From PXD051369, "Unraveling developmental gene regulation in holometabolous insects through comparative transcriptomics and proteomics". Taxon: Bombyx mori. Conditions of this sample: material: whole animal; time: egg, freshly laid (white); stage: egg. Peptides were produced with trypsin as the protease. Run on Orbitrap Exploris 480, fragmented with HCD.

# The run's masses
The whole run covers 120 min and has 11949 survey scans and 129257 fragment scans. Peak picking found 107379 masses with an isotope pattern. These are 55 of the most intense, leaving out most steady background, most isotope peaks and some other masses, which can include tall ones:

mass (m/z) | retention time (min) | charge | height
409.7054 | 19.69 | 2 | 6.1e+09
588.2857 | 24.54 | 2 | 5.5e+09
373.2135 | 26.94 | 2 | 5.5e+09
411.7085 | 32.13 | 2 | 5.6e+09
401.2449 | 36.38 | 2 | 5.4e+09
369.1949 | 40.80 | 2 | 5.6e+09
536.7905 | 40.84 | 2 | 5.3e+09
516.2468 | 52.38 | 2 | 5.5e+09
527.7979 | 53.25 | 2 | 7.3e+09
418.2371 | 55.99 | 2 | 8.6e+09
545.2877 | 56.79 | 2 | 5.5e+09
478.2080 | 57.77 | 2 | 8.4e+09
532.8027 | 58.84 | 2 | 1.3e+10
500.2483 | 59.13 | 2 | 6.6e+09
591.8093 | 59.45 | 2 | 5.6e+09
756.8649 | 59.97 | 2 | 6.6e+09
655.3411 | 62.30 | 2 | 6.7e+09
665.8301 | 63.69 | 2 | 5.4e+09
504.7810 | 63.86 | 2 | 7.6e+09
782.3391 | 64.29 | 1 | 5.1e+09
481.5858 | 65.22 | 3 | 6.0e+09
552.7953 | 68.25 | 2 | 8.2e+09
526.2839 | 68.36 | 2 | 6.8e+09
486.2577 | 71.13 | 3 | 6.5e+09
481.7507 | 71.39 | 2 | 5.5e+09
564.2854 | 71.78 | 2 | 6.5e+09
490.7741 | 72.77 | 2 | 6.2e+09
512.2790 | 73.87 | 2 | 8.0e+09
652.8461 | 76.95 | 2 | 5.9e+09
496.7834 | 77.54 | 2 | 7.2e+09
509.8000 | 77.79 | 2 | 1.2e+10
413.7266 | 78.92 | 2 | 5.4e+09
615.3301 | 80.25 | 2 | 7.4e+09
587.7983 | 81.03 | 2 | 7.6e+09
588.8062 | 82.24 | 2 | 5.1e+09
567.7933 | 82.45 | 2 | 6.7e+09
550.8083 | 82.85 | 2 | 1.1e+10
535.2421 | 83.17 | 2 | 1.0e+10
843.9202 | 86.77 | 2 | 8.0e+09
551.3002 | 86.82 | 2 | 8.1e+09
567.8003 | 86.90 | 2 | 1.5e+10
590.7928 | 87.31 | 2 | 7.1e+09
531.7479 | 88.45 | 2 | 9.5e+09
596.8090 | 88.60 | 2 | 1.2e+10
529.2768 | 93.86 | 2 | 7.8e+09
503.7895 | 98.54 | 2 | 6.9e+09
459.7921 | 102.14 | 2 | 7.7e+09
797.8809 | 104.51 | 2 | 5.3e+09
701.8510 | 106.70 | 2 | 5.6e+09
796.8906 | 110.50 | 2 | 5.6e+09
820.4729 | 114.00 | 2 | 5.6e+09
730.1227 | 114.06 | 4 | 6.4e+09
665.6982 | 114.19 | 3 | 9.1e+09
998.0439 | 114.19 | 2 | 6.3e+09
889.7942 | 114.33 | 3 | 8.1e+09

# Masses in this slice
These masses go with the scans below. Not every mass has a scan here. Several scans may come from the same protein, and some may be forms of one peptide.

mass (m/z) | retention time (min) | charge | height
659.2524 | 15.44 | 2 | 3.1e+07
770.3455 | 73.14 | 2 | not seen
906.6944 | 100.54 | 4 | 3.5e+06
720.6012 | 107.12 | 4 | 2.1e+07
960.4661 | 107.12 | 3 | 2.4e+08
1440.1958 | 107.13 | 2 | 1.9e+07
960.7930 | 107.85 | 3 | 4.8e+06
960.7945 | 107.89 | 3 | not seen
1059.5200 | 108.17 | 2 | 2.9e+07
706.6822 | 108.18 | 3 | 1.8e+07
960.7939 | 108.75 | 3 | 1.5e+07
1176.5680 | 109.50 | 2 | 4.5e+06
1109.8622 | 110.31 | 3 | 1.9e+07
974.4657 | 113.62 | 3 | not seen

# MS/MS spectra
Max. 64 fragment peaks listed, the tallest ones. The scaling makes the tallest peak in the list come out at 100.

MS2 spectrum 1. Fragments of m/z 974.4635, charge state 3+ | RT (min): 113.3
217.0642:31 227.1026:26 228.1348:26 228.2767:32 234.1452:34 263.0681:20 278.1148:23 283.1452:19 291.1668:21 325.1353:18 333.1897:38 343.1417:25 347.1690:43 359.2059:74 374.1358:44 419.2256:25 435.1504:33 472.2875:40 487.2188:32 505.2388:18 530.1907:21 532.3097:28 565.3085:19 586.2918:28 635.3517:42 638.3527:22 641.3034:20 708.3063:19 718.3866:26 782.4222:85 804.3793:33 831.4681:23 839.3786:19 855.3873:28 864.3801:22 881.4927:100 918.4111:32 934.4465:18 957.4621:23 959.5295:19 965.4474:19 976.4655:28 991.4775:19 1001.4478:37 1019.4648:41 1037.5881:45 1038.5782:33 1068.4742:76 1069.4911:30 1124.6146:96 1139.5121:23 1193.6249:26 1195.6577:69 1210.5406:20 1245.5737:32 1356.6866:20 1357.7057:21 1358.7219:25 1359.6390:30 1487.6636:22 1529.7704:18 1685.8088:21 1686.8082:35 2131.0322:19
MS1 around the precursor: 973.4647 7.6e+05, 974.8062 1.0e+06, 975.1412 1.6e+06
Potential peptides:
#1 [+42.0106]-YHLNAYNTPEFGNYASGVVFYLPSR [0.70]
From: Apolipophorin protein (I, G1UIS8), if the peptide is right
What each peak is: 359.2059 is y3 | 472.2875 is y4 | 635.3517 is y5 | 782.4222 is y6 | 881.4927 is y7 | 1037.5881 is y9 | 1124.6146 is y10 | 1195.6577 is y11 | 1358.7219 is y12 | 1529.7704 is y14 | 343.1417 is b2 | 641.3034 is b5 | 804.3793 is b6 | 918.4111 is b7 | 1019.4648 is b8 | 1245.5737 is b10 | 228.1348 is y4-NH3++ | 325.1353 is b2-H2O | 1001.4478 is b8-H2O | 227.1026 is internal PE | 278.1148 is internal YN | 708.3063 is internal PEFGNY

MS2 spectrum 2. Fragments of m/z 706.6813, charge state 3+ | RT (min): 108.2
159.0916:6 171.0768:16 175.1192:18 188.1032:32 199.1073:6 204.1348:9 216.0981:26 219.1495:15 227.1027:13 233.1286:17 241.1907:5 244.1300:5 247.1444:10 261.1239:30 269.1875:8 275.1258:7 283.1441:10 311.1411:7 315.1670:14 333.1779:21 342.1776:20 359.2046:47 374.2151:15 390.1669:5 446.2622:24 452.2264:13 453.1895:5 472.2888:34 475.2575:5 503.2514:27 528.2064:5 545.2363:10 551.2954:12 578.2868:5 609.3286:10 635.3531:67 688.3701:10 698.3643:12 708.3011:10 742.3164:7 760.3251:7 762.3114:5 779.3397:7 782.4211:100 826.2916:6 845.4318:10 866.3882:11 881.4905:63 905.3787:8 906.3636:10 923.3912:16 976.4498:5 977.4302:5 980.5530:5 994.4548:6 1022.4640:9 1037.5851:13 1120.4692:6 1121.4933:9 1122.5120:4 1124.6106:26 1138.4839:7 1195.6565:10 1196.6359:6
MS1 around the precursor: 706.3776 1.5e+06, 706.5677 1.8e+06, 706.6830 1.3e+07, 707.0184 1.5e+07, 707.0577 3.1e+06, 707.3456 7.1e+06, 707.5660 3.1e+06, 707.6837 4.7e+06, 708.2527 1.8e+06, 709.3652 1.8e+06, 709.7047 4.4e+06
Potential peptides:
#1 NTPEFGNYASGVVFYLPSR [0.99]
From: Apolipophorin protein (I, G1UIS8)
What each peak is: 175.1192 is y1 | 359.2046 is y3 | 472.2888 is y4 | 635.3531 is y5 | 782.4211 is y6 | 881.4905 is y7 | 980.5530 is y8 | 1037.5851 is y9 | 1124.6106 is y10 | 1195.6565 is y11 | 216.0981 is b2 | 760.3251 is b7 | 923.3912 is b8 | 1138.4839 is b11 | 342.1776 is y3-NH3 | 742.3164 is b7-H2O | 905.3787 is b8-H2O | 906.3636 is b8-NH3 | 1120.4692 is b11-H2O | 188.1032 is a2 | 199.1073 is internal TP | 219.1495 is internal VF-CO | 227.1027 is internal PE | 244.1300 is internal SGV | 247.1444 is internal VF | 283.1441 is internal FY-CO | 311.1411 is internal FY | 315.1670 is internal ASGV | 545.2363 is internal PEFGN | 708.3011 is internal PEFGNY

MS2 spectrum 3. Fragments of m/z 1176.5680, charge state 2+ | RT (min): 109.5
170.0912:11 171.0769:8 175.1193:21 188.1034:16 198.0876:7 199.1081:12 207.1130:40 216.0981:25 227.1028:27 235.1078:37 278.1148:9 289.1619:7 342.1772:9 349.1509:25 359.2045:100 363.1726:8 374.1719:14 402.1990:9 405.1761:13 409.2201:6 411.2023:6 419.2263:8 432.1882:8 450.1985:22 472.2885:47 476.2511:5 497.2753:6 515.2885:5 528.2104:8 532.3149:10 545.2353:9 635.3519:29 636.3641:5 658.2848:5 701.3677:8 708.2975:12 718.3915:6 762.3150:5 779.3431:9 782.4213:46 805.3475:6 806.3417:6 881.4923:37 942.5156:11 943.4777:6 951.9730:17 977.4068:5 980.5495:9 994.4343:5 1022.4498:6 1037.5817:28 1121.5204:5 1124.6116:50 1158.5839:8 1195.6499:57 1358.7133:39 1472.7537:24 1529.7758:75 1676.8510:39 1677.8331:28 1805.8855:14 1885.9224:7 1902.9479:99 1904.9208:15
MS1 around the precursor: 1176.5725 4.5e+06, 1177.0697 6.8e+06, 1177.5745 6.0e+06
Compared with scan 2, this peptide measures about 234.10 Da heavier. The peaks in common include that scan's y4, y5, y6, y7, y8, y9, y10 and y11. Shifted by that mass: that scan's b2 to 450.1985 (b4 here), b7 to 994.4343 (b9 here).
Potential peptides:
#1 AYNTPEFGNYASGVVFYLPSR [0.99]
From: Apolipophorin protein (I, G1UIS8)
What each peak is: 175.1193 is y1 | 359.2045 is y3 | 472.2885 is y4 | 635.3519 is y5 | 782.4213 is y6 | 881.4923 is y7 | 980.5495 is y8 | 1037.5817 is y9 | 1124.6116 is y10 | 1195.6499 is y11 | 1358.7133 is y12 | 1472.7537 is y13 | 1529.7758 is y14 | 1676.8510 is y15 | 1805.8855 is y16 | 1902.9479 is y17 | 951.9730 is y17++ | 235.1078 is b2 | 349.1509 is b3 | 450.1985 is b4 | 994.4343 is b9 | 342.1772 is y3-NH3 | 1885.9224 is y17-NH3 | 432.1882 is b4-H2O | 658.2848 is b6-H2O | 805.3475 is b7-H2O | 806.3417 is b7-NH3 | 977.4068 is b9-NH3 | 207.1130 is a2 | 188.1034 is internal NT-CO | 198.0876 is internal NT-H2O | 199.1081 is internal TP | 216.0981 is internal NT | 227.1028 is internal PE | 278.1148 is internal YN | 374.1719 is internal PEF | 545.2353 is internal PEFGN | 708.2975 is internal PEFGNY

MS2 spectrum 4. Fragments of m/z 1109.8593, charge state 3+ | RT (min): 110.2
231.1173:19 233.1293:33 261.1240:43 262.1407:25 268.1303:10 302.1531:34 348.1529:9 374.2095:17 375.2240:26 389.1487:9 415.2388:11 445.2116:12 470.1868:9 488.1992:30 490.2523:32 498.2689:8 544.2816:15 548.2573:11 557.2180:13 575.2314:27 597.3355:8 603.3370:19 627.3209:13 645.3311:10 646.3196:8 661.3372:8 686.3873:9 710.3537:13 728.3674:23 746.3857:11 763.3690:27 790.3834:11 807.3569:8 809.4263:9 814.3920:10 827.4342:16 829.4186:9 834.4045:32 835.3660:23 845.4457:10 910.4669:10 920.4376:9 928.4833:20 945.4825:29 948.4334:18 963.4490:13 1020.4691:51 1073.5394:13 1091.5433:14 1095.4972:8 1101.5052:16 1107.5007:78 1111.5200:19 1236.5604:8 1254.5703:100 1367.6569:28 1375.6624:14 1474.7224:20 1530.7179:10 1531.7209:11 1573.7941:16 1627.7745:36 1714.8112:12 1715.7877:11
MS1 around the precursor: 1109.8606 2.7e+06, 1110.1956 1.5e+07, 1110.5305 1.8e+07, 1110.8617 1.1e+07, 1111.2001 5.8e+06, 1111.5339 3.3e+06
Potential peptides:
#1 VMALETTVTYP[+15.9949]TSSDSPYIFSGEAC[+57.0215]LDLDK as its M+1 isotope [0.90]
From: Apolipophorin protein (I, G1UIS8)
What each peak is: 262.1407 is y2 | 375.2240 is y3 | 490.2523 is y4 | 603.3370 is y5 | 763.3690 is y6 | 834.4045 is y7 | 963.4490 is y8 | 1020.4691 is y9 | 1107.5007 is y10 | 1254.5703 is y11 | 1367.6569 is y12 | 1530.7179 is y13 | 1627.7745 is y14 | 814.3920 is y14++ | 1714.8112 is y15 | 231.1173 is b2 | 302.1531 is b3 | 415.2388 is b4 | 544.2816 is b5 | 645.3311 is b6 | 845.4457 is b8 | 1236.5604 is y11-H2O | 627.3209 is b6-H2O | 728.3674 is b7-H2O | 827.4342 is b8-H2O | 928.4833 is b9-H2O | 1091.5433 is b10-H2O | 233.1293 is internal PY-CO | 261.1240 is internal PY | 374.2095 is internal PYI | 389.1487 is internal C[+57.0215]LD | 445.2116 is internal MALE | 1531.7209 is y13 isotope

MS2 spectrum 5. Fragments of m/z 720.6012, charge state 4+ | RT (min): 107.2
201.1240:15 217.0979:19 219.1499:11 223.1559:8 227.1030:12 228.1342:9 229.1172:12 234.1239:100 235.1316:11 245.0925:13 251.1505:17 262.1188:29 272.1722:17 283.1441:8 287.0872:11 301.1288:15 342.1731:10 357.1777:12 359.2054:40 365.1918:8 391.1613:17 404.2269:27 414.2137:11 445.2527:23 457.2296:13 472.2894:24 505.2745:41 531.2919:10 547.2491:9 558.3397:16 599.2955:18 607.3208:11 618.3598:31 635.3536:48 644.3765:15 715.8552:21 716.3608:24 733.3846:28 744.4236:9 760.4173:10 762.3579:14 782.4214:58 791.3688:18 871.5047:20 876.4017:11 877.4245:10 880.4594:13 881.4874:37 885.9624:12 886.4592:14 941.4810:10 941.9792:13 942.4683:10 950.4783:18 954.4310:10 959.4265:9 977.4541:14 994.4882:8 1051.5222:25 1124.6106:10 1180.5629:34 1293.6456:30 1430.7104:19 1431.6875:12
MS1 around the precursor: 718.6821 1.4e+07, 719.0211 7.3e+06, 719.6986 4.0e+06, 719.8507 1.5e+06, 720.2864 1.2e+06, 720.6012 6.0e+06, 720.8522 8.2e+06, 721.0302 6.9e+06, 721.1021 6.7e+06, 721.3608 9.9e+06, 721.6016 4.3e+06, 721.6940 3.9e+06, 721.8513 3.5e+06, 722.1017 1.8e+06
Compared with scan 3, the neutral mass is about 527.25 Da heavier. Recurring here: that scan's y3, y4, y5, y6, y7 and y10. Shifted by that mass: scan 3's b2 to 762.3579 (b6 here), b3 to 876.4017 (b7 here), b4 to 977.4541 (b8 here).
Potential peptides:
#1 YHLNAYNTPEFGNYASGVVFYLPSR [0.99]
From: Apolipophorin protein (I, G1UIS8)
What each peak is: 359.2054 is y3 | 472.2894 is y4 | 635.3536 is y5 | 782.4214 is y6 | 881.4874 is y7 | 1124.6106 is y10 | 301.1288 is b2 | 414.2137 is b3 | 599.2955 is b5 | 762.3579 is b6 | 876.4017 is b7 | 977.4541 is b8 | 342.1731 is y3-NH3 | 228.1342 is y4-NH3++ | 365.1918 is internal HLN
Another precursor seems to contribute: NFELNIHLEGNFDLTGATR, 3+, precursor 721.03. Ions: 262.1188 is b2 | 391.1613 is b3 | 404.2269 is y4 | 505.2745 is y5 | 618.3598 is y6 | 733.3846 is y7 | 880.4594 is y8 | 1051.5222 is y10 | 1180.5629 is y11 | 1293.6456 is y12 | 1430.7104 is y13

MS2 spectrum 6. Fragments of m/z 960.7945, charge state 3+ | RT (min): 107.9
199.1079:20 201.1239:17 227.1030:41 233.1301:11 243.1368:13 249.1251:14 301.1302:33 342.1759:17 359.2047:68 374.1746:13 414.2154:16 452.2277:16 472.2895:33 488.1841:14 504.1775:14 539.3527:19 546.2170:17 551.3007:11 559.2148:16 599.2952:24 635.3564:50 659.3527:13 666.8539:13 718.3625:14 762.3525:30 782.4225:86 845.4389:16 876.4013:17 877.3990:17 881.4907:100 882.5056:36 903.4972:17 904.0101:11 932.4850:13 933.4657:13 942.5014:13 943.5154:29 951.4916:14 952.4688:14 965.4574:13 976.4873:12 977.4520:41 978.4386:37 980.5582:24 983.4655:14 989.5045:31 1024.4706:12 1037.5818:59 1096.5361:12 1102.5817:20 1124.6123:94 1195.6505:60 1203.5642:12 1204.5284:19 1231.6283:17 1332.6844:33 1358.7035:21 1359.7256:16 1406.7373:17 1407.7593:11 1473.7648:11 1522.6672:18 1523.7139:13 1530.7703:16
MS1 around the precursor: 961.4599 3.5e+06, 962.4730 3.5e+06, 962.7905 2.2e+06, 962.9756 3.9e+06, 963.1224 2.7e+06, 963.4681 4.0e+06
Relative to scan 5, this peptide measures about 0.99 Da heavier. Shared peaks include scan 5's b7, b8, y3, y4, y5, y6, y7 and y10.
Potential peptides:
#1 YHLNAYNTPEFGN[+0.9840]YASGVVFYLPSR [0.98]
From: Apolipophorin protein (I, G1UIS8)
What each peak is: 359.2047 is y3 | 472.2895 is y4 | 635.3564 is y5 | 782.4225 is y6 | 881.4907 is y7 | 980.5582 is y8 | 1037.5818 is y9 | 1124.6123 is y10 | 1195.6505 is y11 | 1358.7035 is y12 | 1530.7703 is y14 | 952.4688 is y17++ | 301.1302 is b2 | 414.2154 is b3 | 599.2952 is b5 | 762.3525 is b6 | 876.4013 is b7 | 977.4520 is b8 | 1522.6672 is b13 | 342.1759 is y3-NH3 | 199.1079 is internal TP | 227.1030 is internal PE | 374.1746 is internal PEF | 877.3990 is b7 isotope

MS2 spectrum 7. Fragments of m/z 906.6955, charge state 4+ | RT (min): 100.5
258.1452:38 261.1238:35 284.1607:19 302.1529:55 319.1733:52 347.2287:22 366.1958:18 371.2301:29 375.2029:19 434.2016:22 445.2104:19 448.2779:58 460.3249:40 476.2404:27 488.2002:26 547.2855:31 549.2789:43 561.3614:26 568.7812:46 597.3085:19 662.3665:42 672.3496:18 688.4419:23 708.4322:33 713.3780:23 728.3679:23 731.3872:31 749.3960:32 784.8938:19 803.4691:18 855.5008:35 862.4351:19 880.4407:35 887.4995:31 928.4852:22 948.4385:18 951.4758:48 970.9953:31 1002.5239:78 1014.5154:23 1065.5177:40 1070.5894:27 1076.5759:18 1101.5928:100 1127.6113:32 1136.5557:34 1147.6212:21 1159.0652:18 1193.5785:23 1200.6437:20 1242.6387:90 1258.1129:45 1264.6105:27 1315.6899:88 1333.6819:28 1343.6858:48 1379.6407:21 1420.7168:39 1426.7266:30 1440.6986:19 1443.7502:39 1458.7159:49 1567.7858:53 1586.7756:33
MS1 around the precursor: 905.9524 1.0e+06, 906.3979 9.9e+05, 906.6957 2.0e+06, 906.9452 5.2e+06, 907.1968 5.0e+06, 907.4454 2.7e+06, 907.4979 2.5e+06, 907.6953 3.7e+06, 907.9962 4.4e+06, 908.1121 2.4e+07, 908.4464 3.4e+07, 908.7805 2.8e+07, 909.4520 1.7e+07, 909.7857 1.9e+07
Potential peptides:
#1 VMALETTVTYPTSSDSPYIFSGEAC[+57.0215]LDLDK[+57.0215]KK [0.20]
#2 VMALETTVTYPTSSDSPYIFSGEAC[+57.0215]LDLDKK[+57.0215]K [0.15]
Same sequence; the site is what is uncertain.
From: Apolipophorin protein (I, G1UIS8), if the peptide is right
What each peak is, assuming the first: 460.3249 is y3 | 688.4419 is y5 | 803.4691 is y6 | 1076.5759 is y8 | 1147.6212 is y9 | 1333.6819 is y11 | 1420.7168 is y12 | 1567.7858 is y13 | 970.9953 is y16++ | 1014.5154 is y17++ | 1159.0652 is y20++ | 1258.1129 is y22++ | 302.1529 is b3 | 1315.6899 is y11-H2O | 728.3679 is b7-H2O | 928.4852 is b9-H2O | 445.2104 is internal MALE | 488.2002 is internal PTSSD

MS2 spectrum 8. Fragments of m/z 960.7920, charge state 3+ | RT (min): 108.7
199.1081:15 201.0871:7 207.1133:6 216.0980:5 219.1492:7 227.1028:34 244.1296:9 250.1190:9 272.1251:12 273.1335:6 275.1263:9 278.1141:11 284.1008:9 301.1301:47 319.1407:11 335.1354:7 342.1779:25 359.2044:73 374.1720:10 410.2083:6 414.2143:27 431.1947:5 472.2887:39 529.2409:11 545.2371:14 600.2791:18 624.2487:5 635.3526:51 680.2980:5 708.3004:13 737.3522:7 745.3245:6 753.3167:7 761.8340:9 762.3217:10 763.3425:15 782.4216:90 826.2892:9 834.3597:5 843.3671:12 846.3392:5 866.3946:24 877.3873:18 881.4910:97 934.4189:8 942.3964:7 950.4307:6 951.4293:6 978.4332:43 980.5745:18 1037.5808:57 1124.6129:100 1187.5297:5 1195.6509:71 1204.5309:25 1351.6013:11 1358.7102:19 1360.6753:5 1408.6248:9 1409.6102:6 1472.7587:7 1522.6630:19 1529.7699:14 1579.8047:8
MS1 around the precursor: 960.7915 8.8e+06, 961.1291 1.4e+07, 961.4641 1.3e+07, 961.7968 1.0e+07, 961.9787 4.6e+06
The same precursor as scan 6. A modification may sit on another residue here, which would move the fragments between the two sites. Recurring here: scan 6's y4, y5, y6, y7, y9, y10, y11 and y12.
Potential peptides:
#1 YHLN[+0.9840]AYNTPEFGNYASGVVFYLPSR [0.99]
From: Apolipophorin protein (I, G1UIS8)
What each peak is: 359.2044 is y3 | 472.2887 is y4 | 635.3526 is y5 | 782.4216 is y6 | 881.4910 is y7 | 1037.5808 is y9 | 1124.6129 is y10 | 1195.6509 is y11 | 1358.7102 is y12 | 1472.7587 is y13 | 1529.7699 is y14 | 301.1301 is b2 | 414.2143 is b3 | 529.2409 is b4 | 600.2791 is b5 | 763.3425 is b6 | 877.3873 is b7 | 978.4332 is b8 | 1204.5309 is b10 | 1351.6013 is b11 | 1408.6248 is b12 | 1522.6630 is b13 | 761.8340 is b13++ | 843.3671 is b14++ | 342.1779 is y3-NH3 | 753.3167 is b13-NH3++ | 834.3597 is b14-H2O++ | 942.3964 is b17-NH3++ | 273.1335 is a2 | 199.1081 is internal TP | 216.0980 is internal NT | 227.1028 is internal PE | 244.1296 is internal SGV | 250.1190 is internal YN-CO | 278.1141 is internal YN | 319.1407 is internal FGN | 335.1354 is internal GNY | 374.1720 is internal PEF | 410.2083 is internal VFY | 431.1947 is internal PEFG | 545.2371 is internal PEFGN | 708.3004 is internal PEFGNY

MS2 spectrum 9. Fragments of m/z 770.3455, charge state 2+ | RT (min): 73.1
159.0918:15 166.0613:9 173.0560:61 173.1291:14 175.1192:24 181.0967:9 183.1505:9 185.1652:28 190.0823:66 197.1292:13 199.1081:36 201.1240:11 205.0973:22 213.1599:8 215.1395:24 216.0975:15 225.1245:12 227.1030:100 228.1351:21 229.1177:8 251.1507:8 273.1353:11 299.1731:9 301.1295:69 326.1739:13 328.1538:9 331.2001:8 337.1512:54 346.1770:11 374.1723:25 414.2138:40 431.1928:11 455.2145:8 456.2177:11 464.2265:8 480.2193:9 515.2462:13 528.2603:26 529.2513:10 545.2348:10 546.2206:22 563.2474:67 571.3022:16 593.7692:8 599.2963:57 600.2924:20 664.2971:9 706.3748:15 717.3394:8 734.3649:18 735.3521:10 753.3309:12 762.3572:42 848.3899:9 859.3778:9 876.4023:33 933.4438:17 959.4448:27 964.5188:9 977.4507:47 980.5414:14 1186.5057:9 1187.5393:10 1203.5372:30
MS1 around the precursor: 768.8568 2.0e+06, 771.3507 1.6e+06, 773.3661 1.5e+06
Against scan 5, the neutral mass is about 1339.70 Da lighter. The peaks in common include that scan's b2, b3, b5, b6, b7 and b8.
Potential peptides:
#1 YHLNAYNTPEFGN [0.99]
From: Apolipophorin protein (I, G1UIS8)
What each peak is: 190.0823 is y2 | 337.1512 is y3 | 563.2474 is y5 | 664.2971 is y6 | 301.1295 is b2 | 414.2138 is b3 | 528.2603 is b4 | 599.2963 is b5 | 762.3572 is b6 | 876.4023 is b7 | 977.4507 is b8 | 1203.5372 is b10 | 173.0560 is y2-NH3 | 545.2348 is y5-H2O | 546.2206 is y5-NH3 | 859.3778 is b7-NH3 | 959.4448 is b8-H2O | 480.2193 is b8-H2O++ | 1186.5057 is b10-NH3 | 593.7692 is b10-NH3++ | 273.1353 is a2 | 571.3022 is a5 | 734.3649 is a6 | 181.0967 is internal TP-H2O | 199.1081 is internal TP | 205.0973 is internal FG | 216.0975 is internal NT | 227.1030 is internal PE | 228.1351 is internal LN | 251.1507 is internal HL | 299.1731 is internal LNA | 328.1538 is internal TPE | 374.1723 is internal PEF | 431.1928 is internal PEFG

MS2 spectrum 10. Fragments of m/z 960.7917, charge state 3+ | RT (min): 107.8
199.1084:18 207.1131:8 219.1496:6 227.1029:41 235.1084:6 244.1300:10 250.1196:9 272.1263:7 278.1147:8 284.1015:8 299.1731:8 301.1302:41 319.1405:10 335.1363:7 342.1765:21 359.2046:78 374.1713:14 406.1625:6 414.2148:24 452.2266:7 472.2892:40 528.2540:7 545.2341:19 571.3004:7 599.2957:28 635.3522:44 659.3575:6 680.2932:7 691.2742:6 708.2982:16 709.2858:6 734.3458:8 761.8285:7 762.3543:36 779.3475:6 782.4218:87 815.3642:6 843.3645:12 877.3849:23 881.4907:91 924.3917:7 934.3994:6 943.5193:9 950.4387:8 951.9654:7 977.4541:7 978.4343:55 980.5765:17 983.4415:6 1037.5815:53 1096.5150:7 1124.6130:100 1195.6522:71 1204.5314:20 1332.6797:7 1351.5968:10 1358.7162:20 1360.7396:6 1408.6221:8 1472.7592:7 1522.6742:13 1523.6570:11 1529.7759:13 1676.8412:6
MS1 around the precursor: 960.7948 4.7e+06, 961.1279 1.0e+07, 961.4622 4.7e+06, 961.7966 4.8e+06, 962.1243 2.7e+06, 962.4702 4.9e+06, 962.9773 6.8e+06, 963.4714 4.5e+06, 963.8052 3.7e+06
The same precursor as scan 8. A modification may sit on another residue here, which would move the fragments between the two sites. The peaks in common include scan 8's y6, y7, y9, y10, y11, y12, y13 and y14.
Potential peptides:
#1 YHLNAYN[+0.9840]TPEFGNYASGVVFYLPSR [0.99]
From: Apolipophorin protein (I, G1UIS8)
What each peak is: 359.2046 is y3 | 472.2892 is y4 | 635.3522 is y5 | 782.4218 is y6 | 881.4907 is y7 | 1037.5815 is y9 | 1124.6130 is y10 | 1195.6522 is y11 | 1358.7162 is y12 | 1472.7592 is y13 | 1529.7759 is y14 | 1676.8412 is y15 | 301.1302 is b2 | 414.2148 is b3 | 528.2540 is b4 | 599.2957 is b5 | 762.3543 is b6 | 877.3849 is b7 | 978.4343 is b8 | 1204.5314 is b10 | 1351.5968 is b11 | 1408.6221 is b12 | 1522.6742 is b13 | 761.8285 is b13++ | 843.3645 is b14++ | 342.1765 is y3-NH3 | 571.3004 is a5 | 950.4387 is a8 | 199.1084 is internal TP | 207.1131 is internal AY-CO | 227.1029 is internal PE | 235.1084 is internal AY | 244.1300 is internal SGV | 250.1196 is internal NY-CO | 278.1147 is internal NY | 299.1731 is internal LNA | 319.1405 is internal FGN | 335.1363 is internal GNY | 374.1713 is internal PEF | 545.2341 is internal PEFGN | 708.2982 is internal PEFGNY

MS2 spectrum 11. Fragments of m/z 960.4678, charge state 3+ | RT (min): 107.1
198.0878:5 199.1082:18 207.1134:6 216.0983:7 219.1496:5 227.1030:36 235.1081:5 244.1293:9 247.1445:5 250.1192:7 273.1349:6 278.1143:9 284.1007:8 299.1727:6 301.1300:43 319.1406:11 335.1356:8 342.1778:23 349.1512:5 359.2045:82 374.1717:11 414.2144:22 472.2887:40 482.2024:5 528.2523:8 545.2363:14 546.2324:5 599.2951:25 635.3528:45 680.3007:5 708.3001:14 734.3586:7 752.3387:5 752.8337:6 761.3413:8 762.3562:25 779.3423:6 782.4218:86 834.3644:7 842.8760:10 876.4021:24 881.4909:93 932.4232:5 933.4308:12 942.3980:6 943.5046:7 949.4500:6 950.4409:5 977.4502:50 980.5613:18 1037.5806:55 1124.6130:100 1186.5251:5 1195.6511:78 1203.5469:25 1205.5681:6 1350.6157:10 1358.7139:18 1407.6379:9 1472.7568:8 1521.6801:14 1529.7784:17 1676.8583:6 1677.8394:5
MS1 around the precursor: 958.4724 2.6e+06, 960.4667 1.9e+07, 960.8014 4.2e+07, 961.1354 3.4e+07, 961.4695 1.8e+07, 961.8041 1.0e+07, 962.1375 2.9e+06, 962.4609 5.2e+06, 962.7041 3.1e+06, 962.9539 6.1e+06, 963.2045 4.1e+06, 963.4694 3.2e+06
Same neutral mass as scan 5, at another charge and at about the same time. Recurring here: scan 5's b7, b8, y3, y4, y5, y6, y7 and y10.
Potential peptides:
#1 YHLNAYNTPEFGNYASGVVFYLPSR [0.99]
From: Apolipophorin protein (I, G1UIS8)
What each peak is: 359.2045 is y3 | 472.2887 is y4 | 635.3528 is y5 | 782.4218 is y6 | 881.4909 is y7 | 980.5613 is y8 | 1037.5806 is y9 | 1124.6130 is y10 | 1195.6511 is y11 | 1358.7139 is y12 | 1472.7568 is y13 | 1529.7784 is y14 | 1676.8583 is y15 | 301.1300 is b2 | 414.2144 is b3 | 528.2523 is b4 | 599.2951 is b5 | 762.3562 is b6 | 876.4021 is b7 | 977.4502 is b8 | 1203.5469 is b10 | 1350.6157 is b11 | 1407.6379 is b12 | 1521.6801 is b13 | 761.3413 is b13++ | 842.8760 is b14++ | 342.1778 is y3-NH3 | 1186.5251 is b10-NH3 | 752.3387 is b13-H2O++ | 752.8337 is b13-NH3++ | 834.3644 is b14-NH3++ | 273.1349 is a2 | 734.3586 is a6 | 949.4500 is a8 | 198.0878 is internal NT-H2O | 199.1082 is internal TP | 207.1134 is internal AY-CO | 216.0983 is internal NT | 219.1496 is internal VF-CO | 227.1030 is internal PE | 235.1081 is internal AY | 244.1293 is internal SGV | 247.1445 is internal VF | 250.1192 is internal YN-CO | 278.1143 is internal YN | 299.1727 is internal LNA | 319.1406 is internal FGN | 335.1356 is internal GNY | 349.1512 is internal NAY | 374.1717 is internal PEF | 482.2024 is internal FGNY | 545.2363 is internal PEFGN | 708.3001 is internal PEFGNY

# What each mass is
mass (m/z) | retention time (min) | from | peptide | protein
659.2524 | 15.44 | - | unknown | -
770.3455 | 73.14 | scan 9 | YHLNAYNTPEFGN | I
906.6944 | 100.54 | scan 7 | VMALETTVTYPTSSDSPYIFSGEAC[+57.0215]LDLDK[+57.0215]KK (only a guess) | I, if the peptide is right
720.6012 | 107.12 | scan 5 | YHLNAYNTPEFGNYASGVVFYLPSR | I
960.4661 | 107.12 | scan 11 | YHLNAYNTPEFGNYASGVVFYLPSR | I
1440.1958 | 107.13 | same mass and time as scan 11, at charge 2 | YHLNAYNTPEFGNYASGVVFYLPSR | I
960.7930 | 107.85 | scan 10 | YHLNAYN[+0.9840]TPEFGNYASGVVFYLPSR | I
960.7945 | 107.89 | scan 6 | YHLNAYNTPEFGN[+0.9840]YASGVVFYLPSR | I
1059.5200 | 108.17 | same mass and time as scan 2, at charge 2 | NTPEFGNYASGVVFYLPSR | I
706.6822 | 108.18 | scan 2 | NTPEFGNYASGVVFYLPSR | I
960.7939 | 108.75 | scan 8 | YHLN[+0.9840]AYNTPEFGNYASGVVFYLPSR | I
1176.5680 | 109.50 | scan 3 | AYNTPEFGNYASGVVFYLPSR | I
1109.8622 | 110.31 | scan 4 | VMALETTVTYP[+15.9949]TSSDSPYIFSGEAC[+57.0215]LDLDK as its M+1 isotope | I
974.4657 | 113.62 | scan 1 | [+42.0106]-YHLNAYNTPEFGNYASGVVFYLPSR (uncertain) | I, if the peptide is right

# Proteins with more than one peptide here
- Scans 2, 3, 4, 5, 6, 8, 9, 10 and 11: 5 peptides of Apolipophorin protein (I, G1UIS8). These scans cover residues 2129-2183 of its 3317 residues. Scans 1 and 7 may belong here too.